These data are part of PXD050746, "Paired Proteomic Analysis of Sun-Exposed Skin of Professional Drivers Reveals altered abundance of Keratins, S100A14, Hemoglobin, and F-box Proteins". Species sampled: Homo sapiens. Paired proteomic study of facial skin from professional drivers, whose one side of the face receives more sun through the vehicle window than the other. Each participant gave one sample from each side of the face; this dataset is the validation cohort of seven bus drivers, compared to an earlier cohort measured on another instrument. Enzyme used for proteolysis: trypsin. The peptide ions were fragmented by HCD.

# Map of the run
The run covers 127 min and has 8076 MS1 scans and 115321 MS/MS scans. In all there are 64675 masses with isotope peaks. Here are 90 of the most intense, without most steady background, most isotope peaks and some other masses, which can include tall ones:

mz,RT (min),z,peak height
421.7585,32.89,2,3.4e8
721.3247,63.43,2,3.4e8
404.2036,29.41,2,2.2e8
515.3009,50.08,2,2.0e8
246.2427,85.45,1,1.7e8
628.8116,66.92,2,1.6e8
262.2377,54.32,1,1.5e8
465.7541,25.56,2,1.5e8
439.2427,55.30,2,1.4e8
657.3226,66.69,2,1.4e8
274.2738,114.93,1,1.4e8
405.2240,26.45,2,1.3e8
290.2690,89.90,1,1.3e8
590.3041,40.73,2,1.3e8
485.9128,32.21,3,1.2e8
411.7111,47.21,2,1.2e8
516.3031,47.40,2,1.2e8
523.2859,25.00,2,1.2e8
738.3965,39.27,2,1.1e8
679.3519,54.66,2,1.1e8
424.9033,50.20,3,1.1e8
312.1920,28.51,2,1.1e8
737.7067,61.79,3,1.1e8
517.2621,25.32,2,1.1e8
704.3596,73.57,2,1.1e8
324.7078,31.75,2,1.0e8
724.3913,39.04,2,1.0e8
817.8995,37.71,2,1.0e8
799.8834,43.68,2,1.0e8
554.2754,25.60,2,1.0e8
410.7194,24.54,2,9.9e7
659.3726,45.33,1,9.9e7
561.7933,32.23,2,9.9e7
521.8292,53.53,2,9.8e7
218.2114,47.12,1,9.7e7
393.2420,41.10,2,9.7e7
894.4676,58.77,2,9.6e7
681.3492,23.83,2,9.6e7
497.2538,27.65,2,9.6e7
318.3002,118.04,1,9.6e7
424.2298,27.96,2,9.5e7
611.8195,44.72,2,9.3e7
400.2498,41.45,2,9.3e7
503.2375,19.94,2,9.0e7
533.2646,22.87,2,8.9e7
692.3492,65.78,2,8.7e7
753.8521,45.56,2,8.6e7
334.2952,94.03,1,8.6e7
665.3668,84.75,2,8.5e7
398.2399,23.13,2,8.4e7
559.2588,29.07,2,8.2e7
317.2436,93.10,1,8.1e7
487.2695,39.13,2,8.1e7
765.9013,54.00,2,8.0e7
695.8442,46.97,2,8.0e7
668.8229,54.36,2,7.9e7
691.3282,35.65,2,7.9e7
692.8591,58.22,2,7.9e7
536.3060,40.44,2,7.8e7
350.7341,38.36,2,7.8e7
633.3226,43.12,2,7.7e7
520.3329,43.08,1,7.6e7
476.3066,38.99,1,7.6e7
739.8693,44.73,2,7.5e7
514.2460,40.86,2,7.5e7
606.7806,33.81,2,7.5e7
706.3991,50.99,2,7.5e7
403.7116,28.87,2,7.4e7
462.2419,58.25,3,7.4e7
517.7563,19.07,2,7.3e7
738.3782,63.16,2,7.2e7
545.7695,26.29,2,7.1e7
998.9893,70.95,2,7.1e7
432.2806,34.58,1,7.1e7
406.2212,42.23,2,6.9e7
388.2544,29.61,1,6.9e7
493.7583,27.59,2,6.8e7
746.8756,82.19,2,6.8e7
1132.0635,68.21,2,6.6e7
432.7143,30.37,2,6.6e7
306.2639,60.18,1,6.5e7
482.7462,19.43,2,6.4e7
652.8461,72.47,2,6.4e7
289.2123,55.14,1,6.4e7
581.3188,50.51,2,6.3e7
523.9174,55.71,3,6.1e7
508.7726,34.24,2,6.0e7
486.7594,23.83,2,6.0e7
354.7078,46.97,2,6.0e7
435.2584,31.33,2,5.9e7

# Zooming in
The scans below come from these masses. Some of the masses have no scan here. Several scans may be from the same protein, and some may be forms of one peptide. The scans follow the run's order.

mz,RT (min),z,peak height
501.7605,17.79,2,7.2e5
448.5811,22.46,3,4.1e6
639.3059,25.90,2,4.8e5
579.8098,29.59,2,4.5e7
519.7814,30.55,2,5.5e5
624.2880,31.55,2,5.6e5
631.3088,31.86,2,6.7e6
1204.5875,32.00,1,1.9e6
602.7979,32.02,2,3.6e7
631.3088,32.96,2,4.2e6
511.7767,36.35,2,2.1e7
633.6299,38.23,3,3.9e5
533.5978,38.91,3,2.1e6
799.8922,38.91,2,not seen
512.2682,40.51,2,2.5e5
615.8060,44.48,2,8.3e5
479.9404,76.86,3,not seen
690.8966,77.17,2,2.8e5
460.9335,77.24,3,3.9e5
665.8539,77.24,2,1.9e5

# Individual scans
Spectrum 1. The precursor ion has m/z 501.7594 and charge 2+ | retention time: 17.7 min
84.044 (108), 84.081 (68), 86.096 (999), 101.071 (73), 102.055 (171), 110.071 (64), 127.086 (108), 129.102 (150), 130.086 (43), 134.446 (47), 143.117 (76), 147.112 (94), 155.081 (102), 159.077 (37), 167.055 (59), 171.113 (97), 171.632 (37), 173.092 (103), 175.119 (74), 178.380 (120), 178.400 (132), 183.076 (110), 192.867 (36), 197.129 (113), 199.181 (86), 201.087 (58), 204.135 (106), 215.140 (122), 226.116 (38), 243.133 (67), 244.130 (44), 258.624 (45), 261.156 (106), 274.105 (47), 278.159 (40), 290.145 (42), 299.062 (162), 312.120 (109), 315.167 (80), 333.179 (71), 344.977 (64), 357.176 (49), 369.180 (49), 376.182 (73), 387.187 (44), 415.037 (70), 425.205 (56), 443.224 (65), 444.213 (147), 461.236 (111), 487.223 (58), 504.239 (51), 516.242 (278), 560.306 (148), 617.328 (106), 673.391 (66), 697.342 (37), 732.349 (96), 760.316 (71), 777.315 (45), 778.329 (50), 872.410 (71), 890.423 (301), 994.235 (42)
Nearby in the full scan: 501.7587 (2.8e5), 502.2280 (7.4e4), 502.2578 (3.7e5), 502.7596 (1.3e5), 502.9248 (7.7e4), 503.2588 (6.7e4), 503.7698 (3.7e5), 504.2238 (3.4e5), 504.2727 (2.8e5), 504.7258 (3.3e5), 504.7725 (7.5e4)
First choice: EAELVQEGK
Estimated confidence: 99%
Fragment assignments: {"86.096": "imm. L/I", "102.055": "a1", "129.102": "y1-H2O", "560.306": "y5", "444.213": "y4-NH3", "461.236": "y4", "183.076": "b2-H2O", "312.120": "b3-H2O", "84.044": "imm. E-H2O", "204.135": "y2", "173.092": "a2", "147.112": "y1", "315.167": "y3-H2O", "101.071": "imm. Q", "333.179": "y3", "84.081": "imm. K-NH3", "673.391": "y6", "443.224": "y4-H2O", "201.087": "b2", "425.205": "b4-H2O", "357.176": "internal VQE", "130.086": "y1-NH3"}

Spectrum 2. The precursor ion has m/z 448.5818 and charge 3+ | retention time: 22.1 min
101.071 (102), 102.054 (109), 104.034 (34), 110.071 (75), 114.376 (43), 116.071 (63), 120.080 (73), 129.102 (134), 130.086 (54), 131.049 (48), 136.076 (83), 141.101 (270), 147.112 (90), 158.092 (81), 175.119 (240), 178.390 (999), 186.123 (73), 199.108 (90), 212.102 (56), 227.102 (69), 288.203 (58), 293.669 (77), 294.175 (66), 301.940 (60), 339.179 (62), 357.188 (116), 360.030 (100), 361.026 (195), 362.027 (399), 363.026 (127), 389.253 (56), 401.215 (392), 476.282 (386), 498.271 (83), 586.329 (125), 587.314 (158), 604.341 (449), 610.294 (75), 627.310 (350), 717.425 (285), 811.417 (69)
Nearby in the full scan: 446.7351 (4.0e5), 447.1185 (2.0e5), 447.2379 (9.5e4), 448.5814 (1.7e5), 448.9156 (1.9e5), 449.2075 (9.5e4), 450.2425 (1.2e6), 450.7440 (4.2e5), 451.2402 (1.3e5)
First choice: (cam)-KTNPEIQSTLR
Estimated confidence: 60%
Could also be: K(cam)TNPEIQSTLR (5%); anything else (35%)
Fragment assignments for the leading candidate: {"604.341": "y5", "401.215": "b3", "476.282": "y4", "627.310": "b5", "717.425": "y6", "175.119": "y1", "587.314": "y5-NH3", "586.329": "y5-H2O", "102.054": "imm. E", "101.071": "imm. Q", "199.108": "internal PE-CO", "498.271": "b4", "158.092": "y1-NH3", "293.669": "y5-H2O^2", "186.123": "b1", "227.102": "internal PE", "288.203": "y2", "389.253": "y3", "212.102": "internal NP"}

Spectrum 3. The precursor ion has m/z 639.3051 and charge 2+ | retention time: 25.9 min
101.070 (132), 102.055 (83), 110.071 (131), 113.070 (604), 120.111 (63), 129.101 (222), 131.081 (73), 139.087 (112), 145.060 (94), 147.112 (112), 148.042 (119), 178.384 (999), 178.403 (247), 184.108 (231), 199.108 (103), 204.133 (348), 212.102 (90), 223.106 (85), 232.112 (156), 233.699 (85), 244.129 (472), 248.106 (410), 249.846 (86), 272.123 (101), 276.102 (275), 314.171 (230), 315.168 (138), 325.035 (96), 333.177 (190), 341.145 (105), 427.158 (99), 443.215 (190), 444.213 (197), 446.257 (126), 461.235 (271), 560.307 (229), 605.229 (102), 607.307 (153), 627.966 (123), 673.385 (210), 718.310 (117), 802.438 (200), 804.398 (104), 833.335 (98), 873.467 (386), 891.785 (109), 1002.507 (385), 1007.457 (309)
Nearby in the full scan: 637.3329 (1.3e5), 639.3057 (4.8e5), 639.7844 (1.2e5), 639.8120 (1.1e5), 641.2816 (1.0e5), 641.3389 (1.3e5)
Against scan 1, the neutral mass is about 275.09 Da heavier. Shared peaks include that scan's y1, y2, y3, y4, y5 and y6.
First choice: (cam)-M(ox)AEAELVQEGK
Estimated confidence: 60%
Could also be: anything else (40%)
Fragment assignments: {"248.106": "a2", "873.467": "y8", "1002.507": "y9", "204.133": "y2", "276.102": "b2", "461.235": "y4", "314.171": "internal AEL", "560.307": "y5", "129.101": "y1-H2O", "673.385": "y6", "802.438": "y7", "444.213": "y4-NH3", "333.177": "y3", "443.215": "internal EAEL", "607.307": "parent-CH4SO^2", "315.168": "y3-H2O", "101.070": "imm. Q", "718.310": "b6", "147.112": "y1", "341.145": "b3-CH4SO", "605.229": "b5", "272.123": "internal AEA", "212.102": "b2-CH4SO", "102.055": "imm. E"}

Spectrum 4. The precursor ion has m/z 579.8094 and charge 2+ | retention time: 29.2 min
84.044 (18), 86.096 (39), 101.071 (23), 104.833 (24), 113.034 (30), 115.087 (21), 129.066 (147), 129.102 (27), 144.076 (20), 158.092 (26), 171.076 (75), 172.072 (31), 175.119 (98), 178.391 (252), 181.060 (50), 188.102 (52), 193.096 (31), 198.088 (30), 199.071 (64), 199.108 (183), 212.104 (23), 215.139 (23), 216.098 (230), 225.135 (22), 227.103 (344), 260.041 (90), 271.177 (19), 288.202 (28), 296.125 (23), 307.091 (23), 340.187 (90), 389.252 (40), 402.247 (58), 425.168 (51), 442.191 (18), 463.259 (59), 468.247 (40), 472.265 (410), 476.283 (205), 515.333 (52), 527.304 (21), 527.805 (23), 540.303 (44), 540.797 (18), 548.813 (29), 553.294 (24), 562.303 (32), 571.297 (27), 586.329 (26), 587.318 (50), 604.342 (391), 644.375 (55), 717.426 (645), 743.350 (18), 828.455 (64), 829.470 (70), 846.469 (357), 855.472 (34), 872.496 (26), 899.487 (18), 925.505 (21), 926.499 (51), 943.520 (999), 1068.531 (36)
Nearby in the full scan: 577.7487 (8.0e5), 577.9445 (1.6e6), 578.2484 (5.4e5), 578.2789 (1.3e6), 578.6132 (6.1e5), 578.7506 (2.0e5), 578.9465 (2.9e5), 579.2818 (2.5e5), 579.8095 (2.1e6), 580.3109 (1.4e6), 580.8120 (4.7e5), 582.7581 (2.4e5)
First choice: TNPEIQSTLR
Estimated confidence: 99%
Fragment assignments: {"943.520": "y8", "717.426": "y6", "472.265": "y8^2", "604.342": "y5", "846.469": "y7", "227.103": "internal PE", "216.098": "b2", "476.283": "y4", "199.108": "internal PE-CO", "175.119": "y1", "340.187": "internal PEI", "828.455": "y7-H2O", "199.071": "b2-NH3", "463.259": "y8-H2O^2", "188.102": "a2", "425.168": "b4-NH3", "926.499": "y8-NH3", "587.318": "y5-NH3", "468.247": "internal PEIQ", "389.252": "y3", "86.096": "imm. L/I", "198.088": "b2-H2O", "288.202": "y2", "571.297": "parent-NH3^2", "158.092": "y1-NH3", "586.329": "y5-H2O", "296.125": "b3-NH3", "101.071": "imm. Q", "212.104": "internal NP", "215.139": "internal TL", "925.505": "y8-H2O", "271.177": "y2-NH3", "442.191": "b4", "84.044": "imm. E-H2O"}

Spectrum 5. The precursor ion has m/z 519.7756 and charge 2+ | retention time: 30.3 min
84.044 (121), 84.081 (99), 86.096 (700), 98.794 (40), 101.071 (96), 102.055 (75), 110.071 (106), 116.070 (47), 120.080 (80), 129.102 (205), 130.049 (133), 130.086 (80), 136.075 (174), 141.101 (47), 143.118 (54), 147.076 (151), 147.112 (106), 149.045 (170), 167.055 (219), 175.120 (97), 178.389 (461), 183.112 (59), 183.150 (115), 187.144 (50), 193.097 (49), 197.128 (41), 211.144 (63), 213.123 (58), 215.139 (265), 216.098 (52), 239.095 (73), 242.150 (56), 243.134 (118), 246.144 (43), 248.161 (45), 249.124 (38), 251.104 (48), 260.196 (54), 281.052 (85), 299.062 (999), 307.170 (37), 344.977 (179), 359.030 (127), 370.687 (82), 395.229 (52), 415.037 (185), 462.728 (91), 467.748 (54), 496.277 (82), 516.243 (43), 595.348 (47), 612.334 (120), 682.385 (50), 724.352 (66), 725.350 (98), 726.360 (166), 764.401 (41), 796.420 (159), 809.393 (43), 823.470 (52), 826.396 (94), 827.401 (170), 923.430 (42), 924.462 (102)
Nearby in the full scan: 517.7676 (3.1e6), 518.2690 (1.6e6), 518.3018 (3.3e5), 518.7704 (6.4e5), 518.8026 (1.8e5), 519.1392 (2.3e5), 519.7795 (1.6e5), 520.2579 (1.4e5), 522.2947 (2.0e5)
First choice: LENSVTFTK
Estimated confidence: 99%
Fragment assignments: {"86.096": "imm. L/I", "215.139": "a2", "129.102": "y1-H2O", "796.420": "y7", "84.044": "imm. E-H2O", "243.134": "b2", "147.112": "y1", "84.081": "imm. K-NH3", "496.277": "y4", "130.086": "y1-NH3", "120.080": "imm. F", "102.055": "imm. E", "395.229": "y3", "595.348": "y5", "248.161": "y2"}

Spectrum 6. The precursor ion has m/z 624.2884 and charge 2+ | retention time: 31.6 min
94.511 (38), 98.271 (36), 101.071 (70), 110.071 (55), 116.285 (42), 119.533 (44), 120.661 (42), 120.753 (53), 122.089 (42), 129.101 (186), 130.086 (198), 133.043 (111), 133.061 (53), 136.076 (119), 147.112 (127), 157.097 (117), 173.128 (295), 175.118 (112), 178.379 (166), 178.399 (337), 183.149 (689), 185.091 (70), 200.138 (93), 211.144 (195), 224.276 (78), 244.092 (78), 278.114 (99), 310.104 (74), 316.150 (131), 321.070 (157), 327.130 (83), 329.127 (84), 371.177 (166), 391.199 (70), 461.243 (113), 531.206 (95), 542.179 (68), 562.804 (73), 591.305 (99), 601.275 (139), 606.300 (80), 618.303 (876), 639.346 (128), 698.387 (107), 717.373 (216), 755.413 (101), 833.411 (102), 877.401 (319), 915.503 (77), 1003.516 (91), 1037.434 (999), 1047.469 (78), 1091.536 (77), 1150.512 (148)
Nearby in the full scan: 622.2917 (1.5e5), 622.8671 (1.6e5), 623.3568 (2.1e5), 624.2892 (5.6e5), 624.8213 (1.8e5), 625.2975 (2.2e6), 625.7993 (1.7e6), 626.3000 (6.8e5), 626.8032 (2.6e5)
First choice: PIC(cam)C(cam)VPVC(cam)SR
Estimated confidence: 99%
Fragment assignments: {"1037.434": "y8", "618.303": "y5", "183.149": "a2", "877.401": "y7", "717.373": "y6", "211.144": "b2", "371.177": "b3", "321.070": "internal C(cam)C(cam)", "1150.512": "y9", "601.275": "y5-NH3", "175.118": "y1", "133.043": "imm. C(cam)", "531.206": "b4"}

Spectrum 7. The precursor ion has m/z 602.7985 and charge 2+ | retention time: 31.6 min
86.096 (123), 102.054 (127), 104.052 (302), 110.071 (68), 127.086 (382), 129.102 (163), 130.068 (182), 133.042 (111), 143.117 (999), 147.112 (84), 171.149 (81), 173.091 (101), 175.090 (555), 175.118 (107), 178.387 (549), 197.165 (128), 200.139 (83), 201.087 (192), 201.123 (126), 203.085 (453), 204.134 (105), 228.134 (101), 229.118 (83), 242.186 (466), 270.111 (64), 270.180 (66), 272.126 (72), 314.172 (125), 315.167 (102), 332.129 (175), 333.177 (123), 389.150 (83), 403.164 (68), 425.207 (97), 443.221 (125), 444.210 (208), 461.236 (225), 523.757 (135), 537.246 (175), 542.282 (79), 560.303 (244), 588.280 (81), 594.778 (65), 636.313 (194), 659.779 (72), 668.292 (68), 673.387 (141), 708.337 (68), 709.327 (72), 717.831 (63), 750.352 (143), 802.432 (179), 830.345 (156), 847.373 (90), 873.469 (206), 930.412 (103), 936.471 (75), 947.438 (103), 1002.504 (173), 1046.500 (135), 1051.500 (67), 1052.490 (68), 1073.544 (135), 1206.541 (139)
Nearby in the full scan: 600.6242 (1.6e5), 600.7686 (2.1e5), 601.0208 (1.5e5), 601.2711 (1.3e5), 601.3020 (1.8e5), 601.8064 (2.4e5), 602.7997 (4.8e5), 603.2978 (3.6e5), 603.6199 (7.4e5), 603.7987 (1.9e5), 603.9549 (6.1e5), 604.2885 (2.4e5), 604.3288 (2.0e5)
Compared with scan 1, the neutral mass is about 202.08 Da heavier. The peaks in common include scan 1's y1, y2, y3, y4, y5 and y6. Shifted by that mass: scan 1's b2 to 403.164 (b4 here).
First choice: MAEAELVQEGK
Estimated confidence: 99%
Fragment assignments: {"175.090": "a2", "203.085": "b2", "104.052": "imm. M", "560.303": "y5", "461.236": "y4", "444.210": "y4-NH3", "873.469": "y8", "802.432": "y7", "332.129": "b3", "1002.504": "y9", "129.102": "y1-H2O", "673.387": "y6", "1073.544": "y10", "102.054": "imm. E", "314.172": "internal AEL", "443.221": "y4-H2O", "333.177": "y3", "86.096": "imm. L/I", "204.134": "y2", "315.167": "y3-H2O", "147.112": "y1", "272.126": "internal AEA", "403.164": "b4"}

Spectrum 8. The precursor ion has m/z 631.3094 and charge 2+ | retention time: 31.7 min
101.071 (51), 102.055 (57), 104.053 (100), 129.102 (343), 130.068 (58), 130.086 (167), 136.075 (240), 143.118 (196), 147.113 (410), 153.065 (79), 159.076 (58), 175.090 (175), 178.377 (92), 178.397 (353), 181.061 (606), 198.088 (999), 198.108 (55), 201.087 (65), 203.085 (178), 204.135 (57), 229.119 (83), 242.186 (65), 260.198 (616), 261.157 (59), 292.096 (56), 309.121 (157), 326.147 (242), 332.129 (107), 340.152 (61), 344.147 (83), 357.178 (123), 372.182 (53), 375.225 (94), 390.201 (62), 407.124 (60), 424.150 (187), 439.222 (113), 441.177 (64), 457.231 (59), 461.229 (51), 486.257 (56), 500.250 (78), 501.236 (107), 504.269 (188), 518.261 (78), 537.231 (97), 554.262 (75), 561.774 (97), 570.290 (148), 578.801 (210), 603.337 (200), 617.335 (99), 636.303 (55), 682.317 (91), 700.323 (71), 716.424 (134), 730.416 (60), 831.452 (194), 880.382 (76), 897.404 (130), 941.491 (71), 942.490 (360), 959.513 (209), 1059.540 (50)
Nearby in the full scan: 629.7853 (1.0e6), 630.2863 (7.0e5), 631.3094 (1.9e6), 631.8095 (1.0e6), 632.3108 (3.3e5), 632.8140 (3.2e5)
Compared with scan 7, the neutral mass is about 57.02 Da heavier. The peaks in common include scan 7's b2, b3, y1 and y2. Shifted by that mass: scan 7's y3 to 390.201, y4 to 518.261, y5 to 617.335, y6 to 730.416, y9 to 1059.540.
First choice: MAEAELVQE(cam)GK
Estimated confidence: 75%
Could also be: anything else (25%)
Fragment assignments: {"147.113": "y1", "129.102": "y1-H2O", "203.085": "b2", "175.090": "a2", "130.086": "y1-NH3", "501.236": "y4-NH3", "332.129": "b3", "104.053": "imm. M", "617.335": "y5", "500.250": "y4-H2O", "518.261": "y4", "390.201": "y3", "730.416": "y6", "457.231": "y8-NH3^2", "102.055": "imm. E", "204.135": "y2", "101.071": "imm. Q", "1059.540": "y9"}

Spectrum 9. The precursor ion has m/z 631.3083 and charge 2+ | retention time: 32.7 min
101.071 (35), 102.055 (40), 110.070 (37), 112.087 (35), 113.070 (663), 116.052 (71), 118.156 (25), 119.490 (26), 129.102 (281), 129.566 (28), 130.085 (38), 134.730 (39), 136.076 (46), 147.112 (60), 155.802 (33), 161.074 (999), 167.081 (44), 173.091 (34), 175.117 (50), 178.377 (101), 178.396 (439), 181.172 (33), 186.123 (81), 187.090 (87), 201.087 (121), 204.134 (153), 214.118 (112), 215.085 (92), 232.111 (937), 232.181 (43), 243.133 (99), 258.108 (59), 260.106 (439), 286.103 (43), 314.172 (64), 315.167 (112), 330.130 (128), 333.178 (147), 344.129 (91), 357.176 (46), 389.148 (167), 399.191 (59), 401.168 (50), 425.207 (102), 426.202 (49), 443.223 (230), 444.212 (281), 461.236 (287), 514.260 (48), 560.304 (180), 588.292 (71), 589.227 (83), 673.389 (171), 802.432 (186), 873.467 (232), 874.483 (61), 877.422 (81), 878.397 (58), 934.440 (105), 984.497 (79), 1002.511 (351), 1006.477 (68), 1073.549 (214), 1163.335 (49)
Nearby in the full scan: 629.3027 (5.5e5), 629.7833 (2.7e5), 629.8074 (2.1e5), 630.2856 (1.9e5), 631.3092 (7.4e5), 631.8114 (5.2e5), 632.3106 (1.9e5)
Relative to scan 7, this peptide measures about 57.02 Da heavier. The peaks in common include scan 7's y3, y4, y5, y6, y7, y8, y9 and y10. Shifted by that mass: that scan's b2 to 260.106, b3 to 389.148.
First choice: (cam)-MAEAELVQEGK
Estimated confidence: 80%
Could also be: M(cam)AEAELVQEGK (10%)
Fragment assignments for the leading candidate: {"161.074": "a1", "232.111": "a2", "260.106": "b2", "1002.511": "y9", "461.236": "y4", "129.102": "y1-H2O", "444.212": "y4-NH3", "873.467": "y8", "443.223": "y4-H2O", "1073.549": "y10", "802.432": "y7", "560.304": "y5", "673.389": "y6", "389.148": "b3", "204.134": "y2", "333.178": "y3", "330.130": "internal EAE", "201.087": "internal AE", "315.167": "y3-H2O", "243.133": "internal EL", "589.227": "b5", "186.123": "y2-H2O", "984.497": "y9-H2O", "314.172": "internal AEL", "147.112": "y1", "258.108": "internal QE", "401.168": "internal AEAE", "357.176": "internal VQE", "102.055": "imm. E", "130.085": "y1-NH3", "101.071": "imm. Q", "173.091": "internal AE-CO"}

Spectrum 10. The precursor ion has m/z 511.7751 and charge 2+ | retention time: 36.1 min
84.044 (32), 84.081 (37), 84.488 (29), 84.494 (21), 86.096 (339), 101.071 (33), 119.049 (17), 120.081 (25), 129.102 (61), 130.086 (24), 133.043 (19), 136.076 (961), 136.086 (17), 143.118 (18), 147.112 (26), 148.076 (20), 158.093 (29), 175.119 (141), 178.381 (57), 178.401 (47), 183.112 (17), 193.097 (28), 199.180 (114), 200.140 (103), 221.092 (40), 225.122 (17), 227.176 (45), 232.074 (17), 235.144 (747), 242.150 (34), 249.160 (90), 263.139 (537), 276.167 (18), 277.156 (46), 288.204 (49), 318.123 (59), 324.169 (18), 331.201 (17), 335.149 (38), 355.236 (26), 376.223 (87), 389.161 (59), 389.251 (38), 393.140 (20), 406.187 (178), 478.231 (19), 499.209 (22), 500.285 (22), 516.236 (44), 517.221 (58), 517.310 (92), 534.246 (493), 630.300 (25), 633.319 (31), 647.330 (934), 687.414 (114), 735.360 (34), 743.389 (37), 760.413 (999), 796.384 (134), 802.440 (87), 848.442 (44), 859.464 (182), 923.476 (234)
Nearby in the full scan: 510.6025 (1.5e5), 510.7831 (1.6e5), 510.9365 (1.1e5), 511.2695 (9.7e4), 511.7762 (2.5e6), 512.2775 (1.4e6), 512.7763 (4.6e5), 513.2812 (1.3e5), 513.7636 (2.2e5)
First choice: VYIIQAC(cam)R
Estimated confidence: 99%
Fragment assignments: {"760.413": "y6", "136.076": "imm. Y", "647.330": "y5", "235.144": "a2", "263.139": "b2", "534.246": "y4", "86.096": "imm. L/I", "923.476": "y7", "406.187": "y3", "175.119": "y1", "199.180": "internal II-CO", "249.160": "internal YI-CO", "376.223": "b3", "389.161": "y3-NH3", "318.123": "y2-NH3", "517.221": "y4-NH3", "277.156": "internal YI", "227.176": "internal II", "516.236": "y4-H2O", "848.442": "b7", "335.149": "y2", "743.389": "y6-NH3", "242.150": "internal IQ", "101.071": "imm. Q", "84.044": "imm. Q-NH3", "158.093": "y1-NH3", "355.236": "internal IIQ", "630.300": "y5-NH3", "133.043": "imm. C(cam)", "324.169": "y5^2", "232.074": "internal AC(cam)"}
Further peaks fit a co-eluting peptide: YGDGIQLTR/2 at m/z 511.77, with b2 221.092, y2 276.167, y3 389.251, b4 393.140, y4 517.310, y6 687.414, y7 802.440, y8 859.464

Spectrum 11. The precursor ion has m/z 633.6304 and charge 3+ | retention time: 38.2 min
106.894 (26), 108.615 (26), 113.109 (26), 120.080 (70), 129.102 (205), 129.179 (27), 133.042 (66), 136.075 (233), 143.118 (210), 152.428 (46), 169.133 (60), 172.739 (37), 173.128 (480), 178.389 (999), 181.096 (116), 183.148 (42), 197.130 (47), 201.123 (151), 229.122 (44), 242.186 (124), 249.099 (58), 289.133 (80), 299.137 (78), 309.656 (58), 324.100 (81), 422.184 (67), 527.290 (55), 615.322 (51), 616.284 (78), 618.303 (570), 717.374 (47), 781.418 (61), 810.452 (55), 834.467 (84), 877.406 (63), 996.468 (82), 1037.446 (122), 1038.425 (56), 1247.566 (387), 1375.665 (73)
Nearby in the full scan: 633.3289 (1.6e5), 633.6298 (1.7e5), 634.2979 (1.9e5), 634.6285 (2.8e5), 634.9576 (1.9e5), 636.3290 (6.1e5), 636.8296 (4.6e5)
Compared with scan 6, this peptide measures about 651.31 Da heavier. The peaks in common include scan 6's y5, y6, y7 and y8.
First choice: TVYC(cam)KPIC(cam)C(cam)VPVC(cam)SR
Estimated confidence: 99%
Fragment assignments: {"618.303": "y5", "173.128": "a2", "1247.566": "y10", "136.075": "imm. Y", "201.123": "b2", "1037.446": "y8", "324.100": "internal YC(cam)", "289.133": "internal C(cam)K", "1375.665": "y11", "422.184": "y3", "133.042": "imm. C(cam)", "877.406": "y7", "169.133": "internal VP-CO", "309.656": "y5^2", "197.130": "internal VP", "717.374": "y6"}

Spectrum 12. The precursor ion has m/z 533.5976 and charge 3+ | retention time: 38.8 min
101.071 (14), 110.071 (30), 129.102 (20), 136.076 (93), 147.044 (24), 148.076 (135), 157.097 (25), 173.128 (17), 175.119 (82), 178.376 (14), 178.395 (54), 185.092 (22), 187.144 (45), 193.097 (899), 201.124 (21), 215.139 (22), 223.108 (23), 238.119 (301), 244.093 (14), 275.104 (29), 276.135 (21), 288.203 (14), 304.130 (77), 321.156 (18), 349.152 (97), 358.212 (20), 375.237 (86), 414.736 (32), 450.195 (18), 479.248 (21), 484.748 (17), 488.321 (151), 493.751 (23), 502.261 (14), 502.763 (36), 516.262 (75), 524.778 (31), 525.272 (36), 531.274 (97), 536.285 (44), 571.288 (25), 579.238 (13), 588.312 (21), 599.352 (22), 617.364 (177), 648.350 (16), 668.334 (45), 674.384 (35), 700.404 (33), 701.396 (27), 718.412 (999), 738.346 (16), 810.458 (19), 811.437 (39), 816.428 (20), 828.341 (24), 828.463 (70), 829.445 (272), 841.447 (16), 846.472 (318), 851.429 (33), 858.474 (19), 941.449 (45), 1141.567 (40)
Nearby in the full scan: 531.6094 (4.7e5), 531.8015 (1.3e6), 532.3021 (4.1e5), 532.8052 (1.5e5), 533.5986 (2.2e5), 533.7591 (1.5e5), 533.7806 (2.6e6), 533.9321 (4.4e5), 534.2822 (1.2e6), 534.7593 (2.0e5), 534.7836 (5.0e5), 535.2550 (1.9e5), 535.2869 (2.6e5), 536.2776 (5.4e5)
First choice: PSSSVSLLC(cam)HPVC(cam)R
Estimated confidence: 75%
Could also be: anything else (25%)
Fragment assignments: {"531.274": "y4", "175.119": "y1", "941.449": "y7", "668.334": "y5", "1141.567": "y9", "110.071": "imm. H", "157.097": "a2", "571.288": "y9^2", "185.092": "b2"}

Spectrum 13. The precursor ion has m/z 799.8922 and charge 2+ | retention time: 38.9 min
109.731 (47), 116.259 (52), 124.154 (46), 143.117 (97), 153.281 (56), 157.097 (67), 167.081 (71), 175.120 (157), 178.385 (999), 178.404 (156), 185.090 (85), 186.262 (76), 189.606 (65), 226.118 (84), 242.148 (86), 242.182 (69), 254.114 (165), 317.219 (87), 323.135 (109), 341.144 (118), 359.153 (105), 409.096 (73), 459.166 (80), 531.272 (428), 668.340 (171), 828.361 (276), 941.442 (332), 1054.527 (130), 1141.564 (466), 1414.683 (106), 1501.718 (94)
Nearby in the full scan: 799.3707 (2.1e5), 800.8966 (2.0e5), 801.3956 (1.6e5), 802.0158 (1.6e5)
First choice: PSSSVSLLC(cam)HPVC(cam)R
Estimated confidence: 99%
Fragment assignments: {"1141.564": "y9", "531.272": "y4", "941.442": "y7", "828.361": "y6", "668.340": "y5", "254.114": "b3-H2O", "175.120": "y1", "1054.527": "y8", "341.144": "b4-H2O", "1414.683": "y12", "359.153": "b4", "1501.718": "y13", "185.090": "b2", "167.081": "b2-H2O", "157.097": "a2"}

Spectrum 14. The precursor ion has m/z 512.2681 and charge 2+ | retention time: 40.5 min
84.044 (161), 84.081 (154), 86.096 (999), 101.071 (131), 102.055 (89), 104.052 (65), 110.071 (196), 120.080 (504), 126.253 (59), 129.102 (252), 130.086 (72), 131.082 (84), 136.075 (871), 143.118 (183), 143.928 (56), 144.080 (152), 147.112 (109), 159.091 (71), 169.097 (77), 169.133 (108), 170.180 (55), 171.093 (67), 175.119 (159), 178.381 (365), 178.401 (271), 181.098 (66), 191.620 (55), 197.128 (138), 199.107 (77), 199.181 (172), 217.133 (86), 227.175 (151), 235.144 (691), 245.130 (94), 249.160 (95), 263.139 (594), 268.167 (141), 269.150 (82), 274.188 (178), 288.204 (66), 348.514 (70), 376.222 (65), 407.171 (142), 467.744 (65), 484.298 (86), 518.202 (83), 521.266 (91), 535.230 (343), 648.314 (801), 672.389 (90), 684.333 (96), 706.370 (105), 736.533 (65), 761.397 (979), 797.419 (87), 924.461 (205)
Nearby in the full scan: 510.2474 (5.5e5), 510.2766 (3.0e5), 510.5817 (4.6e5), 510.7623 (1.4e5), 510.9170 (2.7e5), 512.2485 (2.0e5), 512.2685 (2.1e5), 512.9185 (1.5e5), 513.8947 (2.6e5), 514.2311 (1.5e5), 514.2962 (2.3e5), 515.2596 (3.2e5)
First choice: not identified

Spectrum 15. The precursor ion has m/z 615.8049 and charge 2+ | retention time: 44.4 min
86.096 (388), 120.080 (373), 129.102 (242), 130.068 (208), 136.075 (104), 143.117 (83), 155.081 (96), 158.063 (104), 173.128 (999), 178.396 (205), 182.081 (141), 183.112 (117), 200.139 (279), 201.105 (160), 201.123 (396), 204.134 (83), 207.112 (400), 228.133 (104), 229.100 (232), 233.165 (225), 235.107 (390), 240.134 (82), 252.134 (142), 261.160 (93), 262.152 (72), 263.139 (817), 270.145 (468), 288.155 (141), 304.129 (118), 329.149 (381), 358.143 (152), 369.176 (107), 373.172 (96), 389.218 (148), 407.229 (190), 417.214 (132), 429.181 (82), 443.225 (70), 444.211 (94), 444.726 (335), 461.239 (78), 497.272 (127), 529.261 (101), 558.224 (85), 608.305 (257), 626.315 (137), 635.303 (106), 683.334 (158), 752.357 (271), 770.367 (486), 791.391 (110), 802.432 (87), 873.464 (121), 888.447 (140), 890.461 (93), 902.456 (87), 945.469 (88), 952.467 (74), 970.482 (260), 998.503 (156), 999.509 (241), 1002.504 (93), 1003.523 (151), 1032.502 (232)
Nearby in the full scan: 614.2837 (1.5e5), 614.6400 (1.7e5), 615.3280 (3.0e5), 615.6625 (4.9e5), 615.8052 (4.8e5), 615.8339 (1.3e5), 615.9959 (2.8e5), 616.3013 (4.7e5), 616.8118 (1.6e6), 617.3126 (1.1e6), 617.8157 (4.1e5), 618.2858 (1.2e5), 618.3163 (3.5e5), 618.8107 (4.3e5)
Relative to scan 7, this peptide measures about 26.01 Da heavier. Shared peaks include scan 7's y2, y4, y7, y8 and y9. Shifted by that mass: scan 7's b2 to 229.100, b3 to 358.143, b4 to 429.181.
First choice: (+26)-MAEAELVQEGK
Estimated confidence: 85%
Could also be: anything else (15%)
Fragment assignments: {"770.367": "b7", "86.096": "imm. L/I", "752.357": "b7-H2O", "129.102": "y1-H2O", "229.100": "b2", "130.068": "a1", "201.105": "a2", "358.143": "b3", "873.464": "y8", "158.063": "b1", "444.211": "y4-NH3", "1002.504": "y9", "802.432": "y7", "558.224": "b5", "204.134": "y2", "429.181": "b4", "461.239": "y4", "443.225": "y4-H2O"}

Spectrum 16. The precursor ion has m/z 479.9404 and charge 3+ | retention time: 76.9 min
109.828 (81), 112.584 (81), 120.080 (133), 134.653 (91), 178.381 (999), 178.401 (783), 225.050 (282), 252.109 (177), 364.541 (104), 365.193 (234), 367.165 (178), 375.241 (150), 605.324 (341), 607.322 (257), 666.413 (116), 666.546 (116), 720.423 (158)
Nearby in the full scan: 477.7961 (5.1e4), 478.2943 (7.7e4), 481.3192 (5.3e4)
First choice: GH(cam)ILELLTEVTR
Estimated confidence: 20%
Could also be: (cam)-GHILELLTEVTR (20%); anything else (60%)
Fragment assignments for the leading candidate: {"605.324": "y5", "607.322": "b5", "365.193": "b3", "252.109": "b2", "375.241": "y3"}

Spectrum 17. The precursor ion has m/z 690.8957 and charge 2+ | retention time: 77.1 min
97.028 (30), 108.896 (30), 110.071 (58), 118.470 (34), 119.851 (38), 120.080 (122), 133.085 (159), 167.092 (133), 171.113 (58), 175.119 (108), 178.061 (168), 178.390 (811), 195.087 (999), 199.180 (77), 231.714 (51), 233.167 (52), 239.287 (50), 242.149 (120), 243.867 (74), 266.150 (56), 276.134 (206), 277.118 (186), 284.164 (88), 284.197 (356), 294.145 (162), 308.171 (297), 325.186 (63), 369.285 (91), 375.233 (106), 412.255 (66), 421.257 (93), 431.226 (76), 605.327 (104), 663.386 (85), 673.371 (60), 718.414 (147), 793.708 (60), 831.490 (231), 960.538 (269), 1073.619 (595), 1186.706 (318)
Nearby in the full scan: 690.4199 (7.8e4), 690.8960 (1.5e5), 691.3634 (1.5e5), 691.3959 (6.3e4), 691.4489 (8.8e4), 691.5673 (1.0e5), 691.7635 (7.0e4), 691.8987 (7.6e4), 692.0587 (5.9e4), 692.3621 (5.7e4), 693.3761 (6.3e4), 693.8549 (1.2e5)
First choice: GHILELLTEVTR
Estimated confidence: 99%
Fragment assignments: {"195.087": "b2", "1073.619": "y9", "1186.706": "y10", "308.171": "b3", "960.538": "y8", "831.490": "y7", "718.414": "y6", "167.092": "a2", "175.119": "y1", "375.233": "y3", "605.327": "y5", "421.257": "b4", "663.386": "b6", "110.071": "imm. H"}

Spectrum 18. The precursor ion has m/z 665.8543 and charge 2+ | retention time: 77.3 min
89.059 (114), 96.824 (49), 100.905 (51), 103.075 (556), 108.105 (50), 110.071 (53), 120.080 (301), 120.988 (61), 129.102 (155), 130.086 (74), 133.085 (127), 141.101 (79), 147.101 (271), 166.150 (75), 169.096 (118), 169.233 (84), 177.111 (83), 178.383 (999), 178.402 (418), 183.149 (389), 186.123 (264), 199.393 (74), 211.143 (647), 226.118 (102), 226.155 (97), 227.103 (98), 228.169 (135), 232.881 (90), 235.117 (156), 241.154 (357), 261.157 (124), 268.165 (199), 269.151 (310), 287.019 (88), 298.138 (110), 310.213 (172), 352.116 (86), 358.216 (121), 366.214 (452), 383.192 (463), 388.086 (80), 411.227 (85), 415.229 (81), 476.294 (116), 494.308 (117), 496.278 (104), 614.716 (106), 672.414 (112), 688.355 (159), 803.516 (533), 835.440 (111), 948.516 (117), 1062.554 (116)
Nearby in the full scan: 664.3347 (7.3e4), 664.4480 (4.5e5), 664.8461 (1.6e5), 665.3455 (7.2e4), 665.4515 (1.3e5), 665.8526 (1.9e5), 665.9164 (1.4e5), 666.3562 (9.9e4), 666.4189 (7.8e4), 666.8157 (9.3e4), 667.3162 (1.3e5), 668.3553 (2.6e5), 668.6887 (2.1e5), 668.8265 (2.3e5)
First choice: (+26)-LENLFEALNNK
Estimated confidence: 85%
Could also be: anything else (15%)
Fragment assignments: {"383.192": "b3", "241.154": "a2", "269.151": "b2", "120.080": "imm. F", "688.355": "y6", "129.102": "y1-H2O", "261.157": "y2", "948.516": "y8", "1062.554": "y9", "835.440": "y7", "496.278": "b4", "130.086": "y1-NH3"}

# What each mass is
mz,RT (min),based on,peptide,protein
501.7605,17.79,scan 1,EAELVQEGK,CASP14
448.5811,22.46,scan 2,(cam)-KTNPEIQSTLR (uncertain),"CASP14, if the peptide is right"
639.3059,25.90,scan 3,(cam)-M(ox)AEAELVQEGK (uncertain),"CASP14, if the peptide is right"
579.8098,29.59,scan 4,TNPEIQSTLR,CASP14
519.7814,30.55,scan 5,LENSVTFTK,TMPRSS11D
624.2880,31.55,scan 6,PIC(cam)C(cam)VPVC(cam)SR,KRTAP10-11 (or a close relative)
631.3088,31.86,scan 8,MAEAELVQE(cam)GK (uncertain),"CASP14, if the peptide is right"
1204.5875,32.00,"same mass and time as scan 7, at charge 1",MAEAELVQEGK,CASP14
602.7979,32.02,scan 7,MAEAELVQEGK,CASP14
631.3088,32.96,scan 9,(cam)-MAEAELVQEGK (site uncertain),CASP14
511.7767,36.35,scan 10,VYIIQAC(cam)R,CASP14
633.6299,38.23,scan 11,TVYC(cam)KPIC(cam)C(cam)VPVC(cam)SR,KRTAP10-11 (or a close relative)
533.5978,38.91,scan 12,PSSSVSLLC(cam)HPVC(cam)R (uncertain),"KRTAP10-11 (or a close relative), if the peptide is right"
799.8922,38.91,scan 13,PSSSVSLLC(cam)HPVC(cam)R,KRTAP10-11 (or a close relative)
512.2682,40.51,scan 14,no label,-
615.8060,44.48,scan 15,(+26)-MAEAELVQEGK,CASP14
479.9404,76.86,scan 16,GH(cam)ILELLTEVTR (only a guess),"CASP14, if the peptide is right"
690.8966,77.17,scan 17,GHILELLTEVTR,CASP14
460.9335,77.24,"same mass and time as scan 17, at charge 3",GHILELLTEVTR,CASP14
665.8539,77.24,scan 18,(+26)-LENLFEALNNK,CASP14

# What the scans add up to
- Scans 1, 4, 7, 9, 10, 15, 17 and 18: 6 peptides of Caspase-14 (CASP14, P31944). These scans cover residues 105-115, 126-133, 200-211, 213-223 and 227-236 of its 242 residues. Scans 2, 3, 8 and 16 may belong here too.
- Scans 6, 11 and 13: 3 peptides of Keratin-associated protein 10-11 (KRTAP10-11, P60412). These scans cover residues 196-210 and 233-246 of its 298 residues. Scan 12 may belong here too.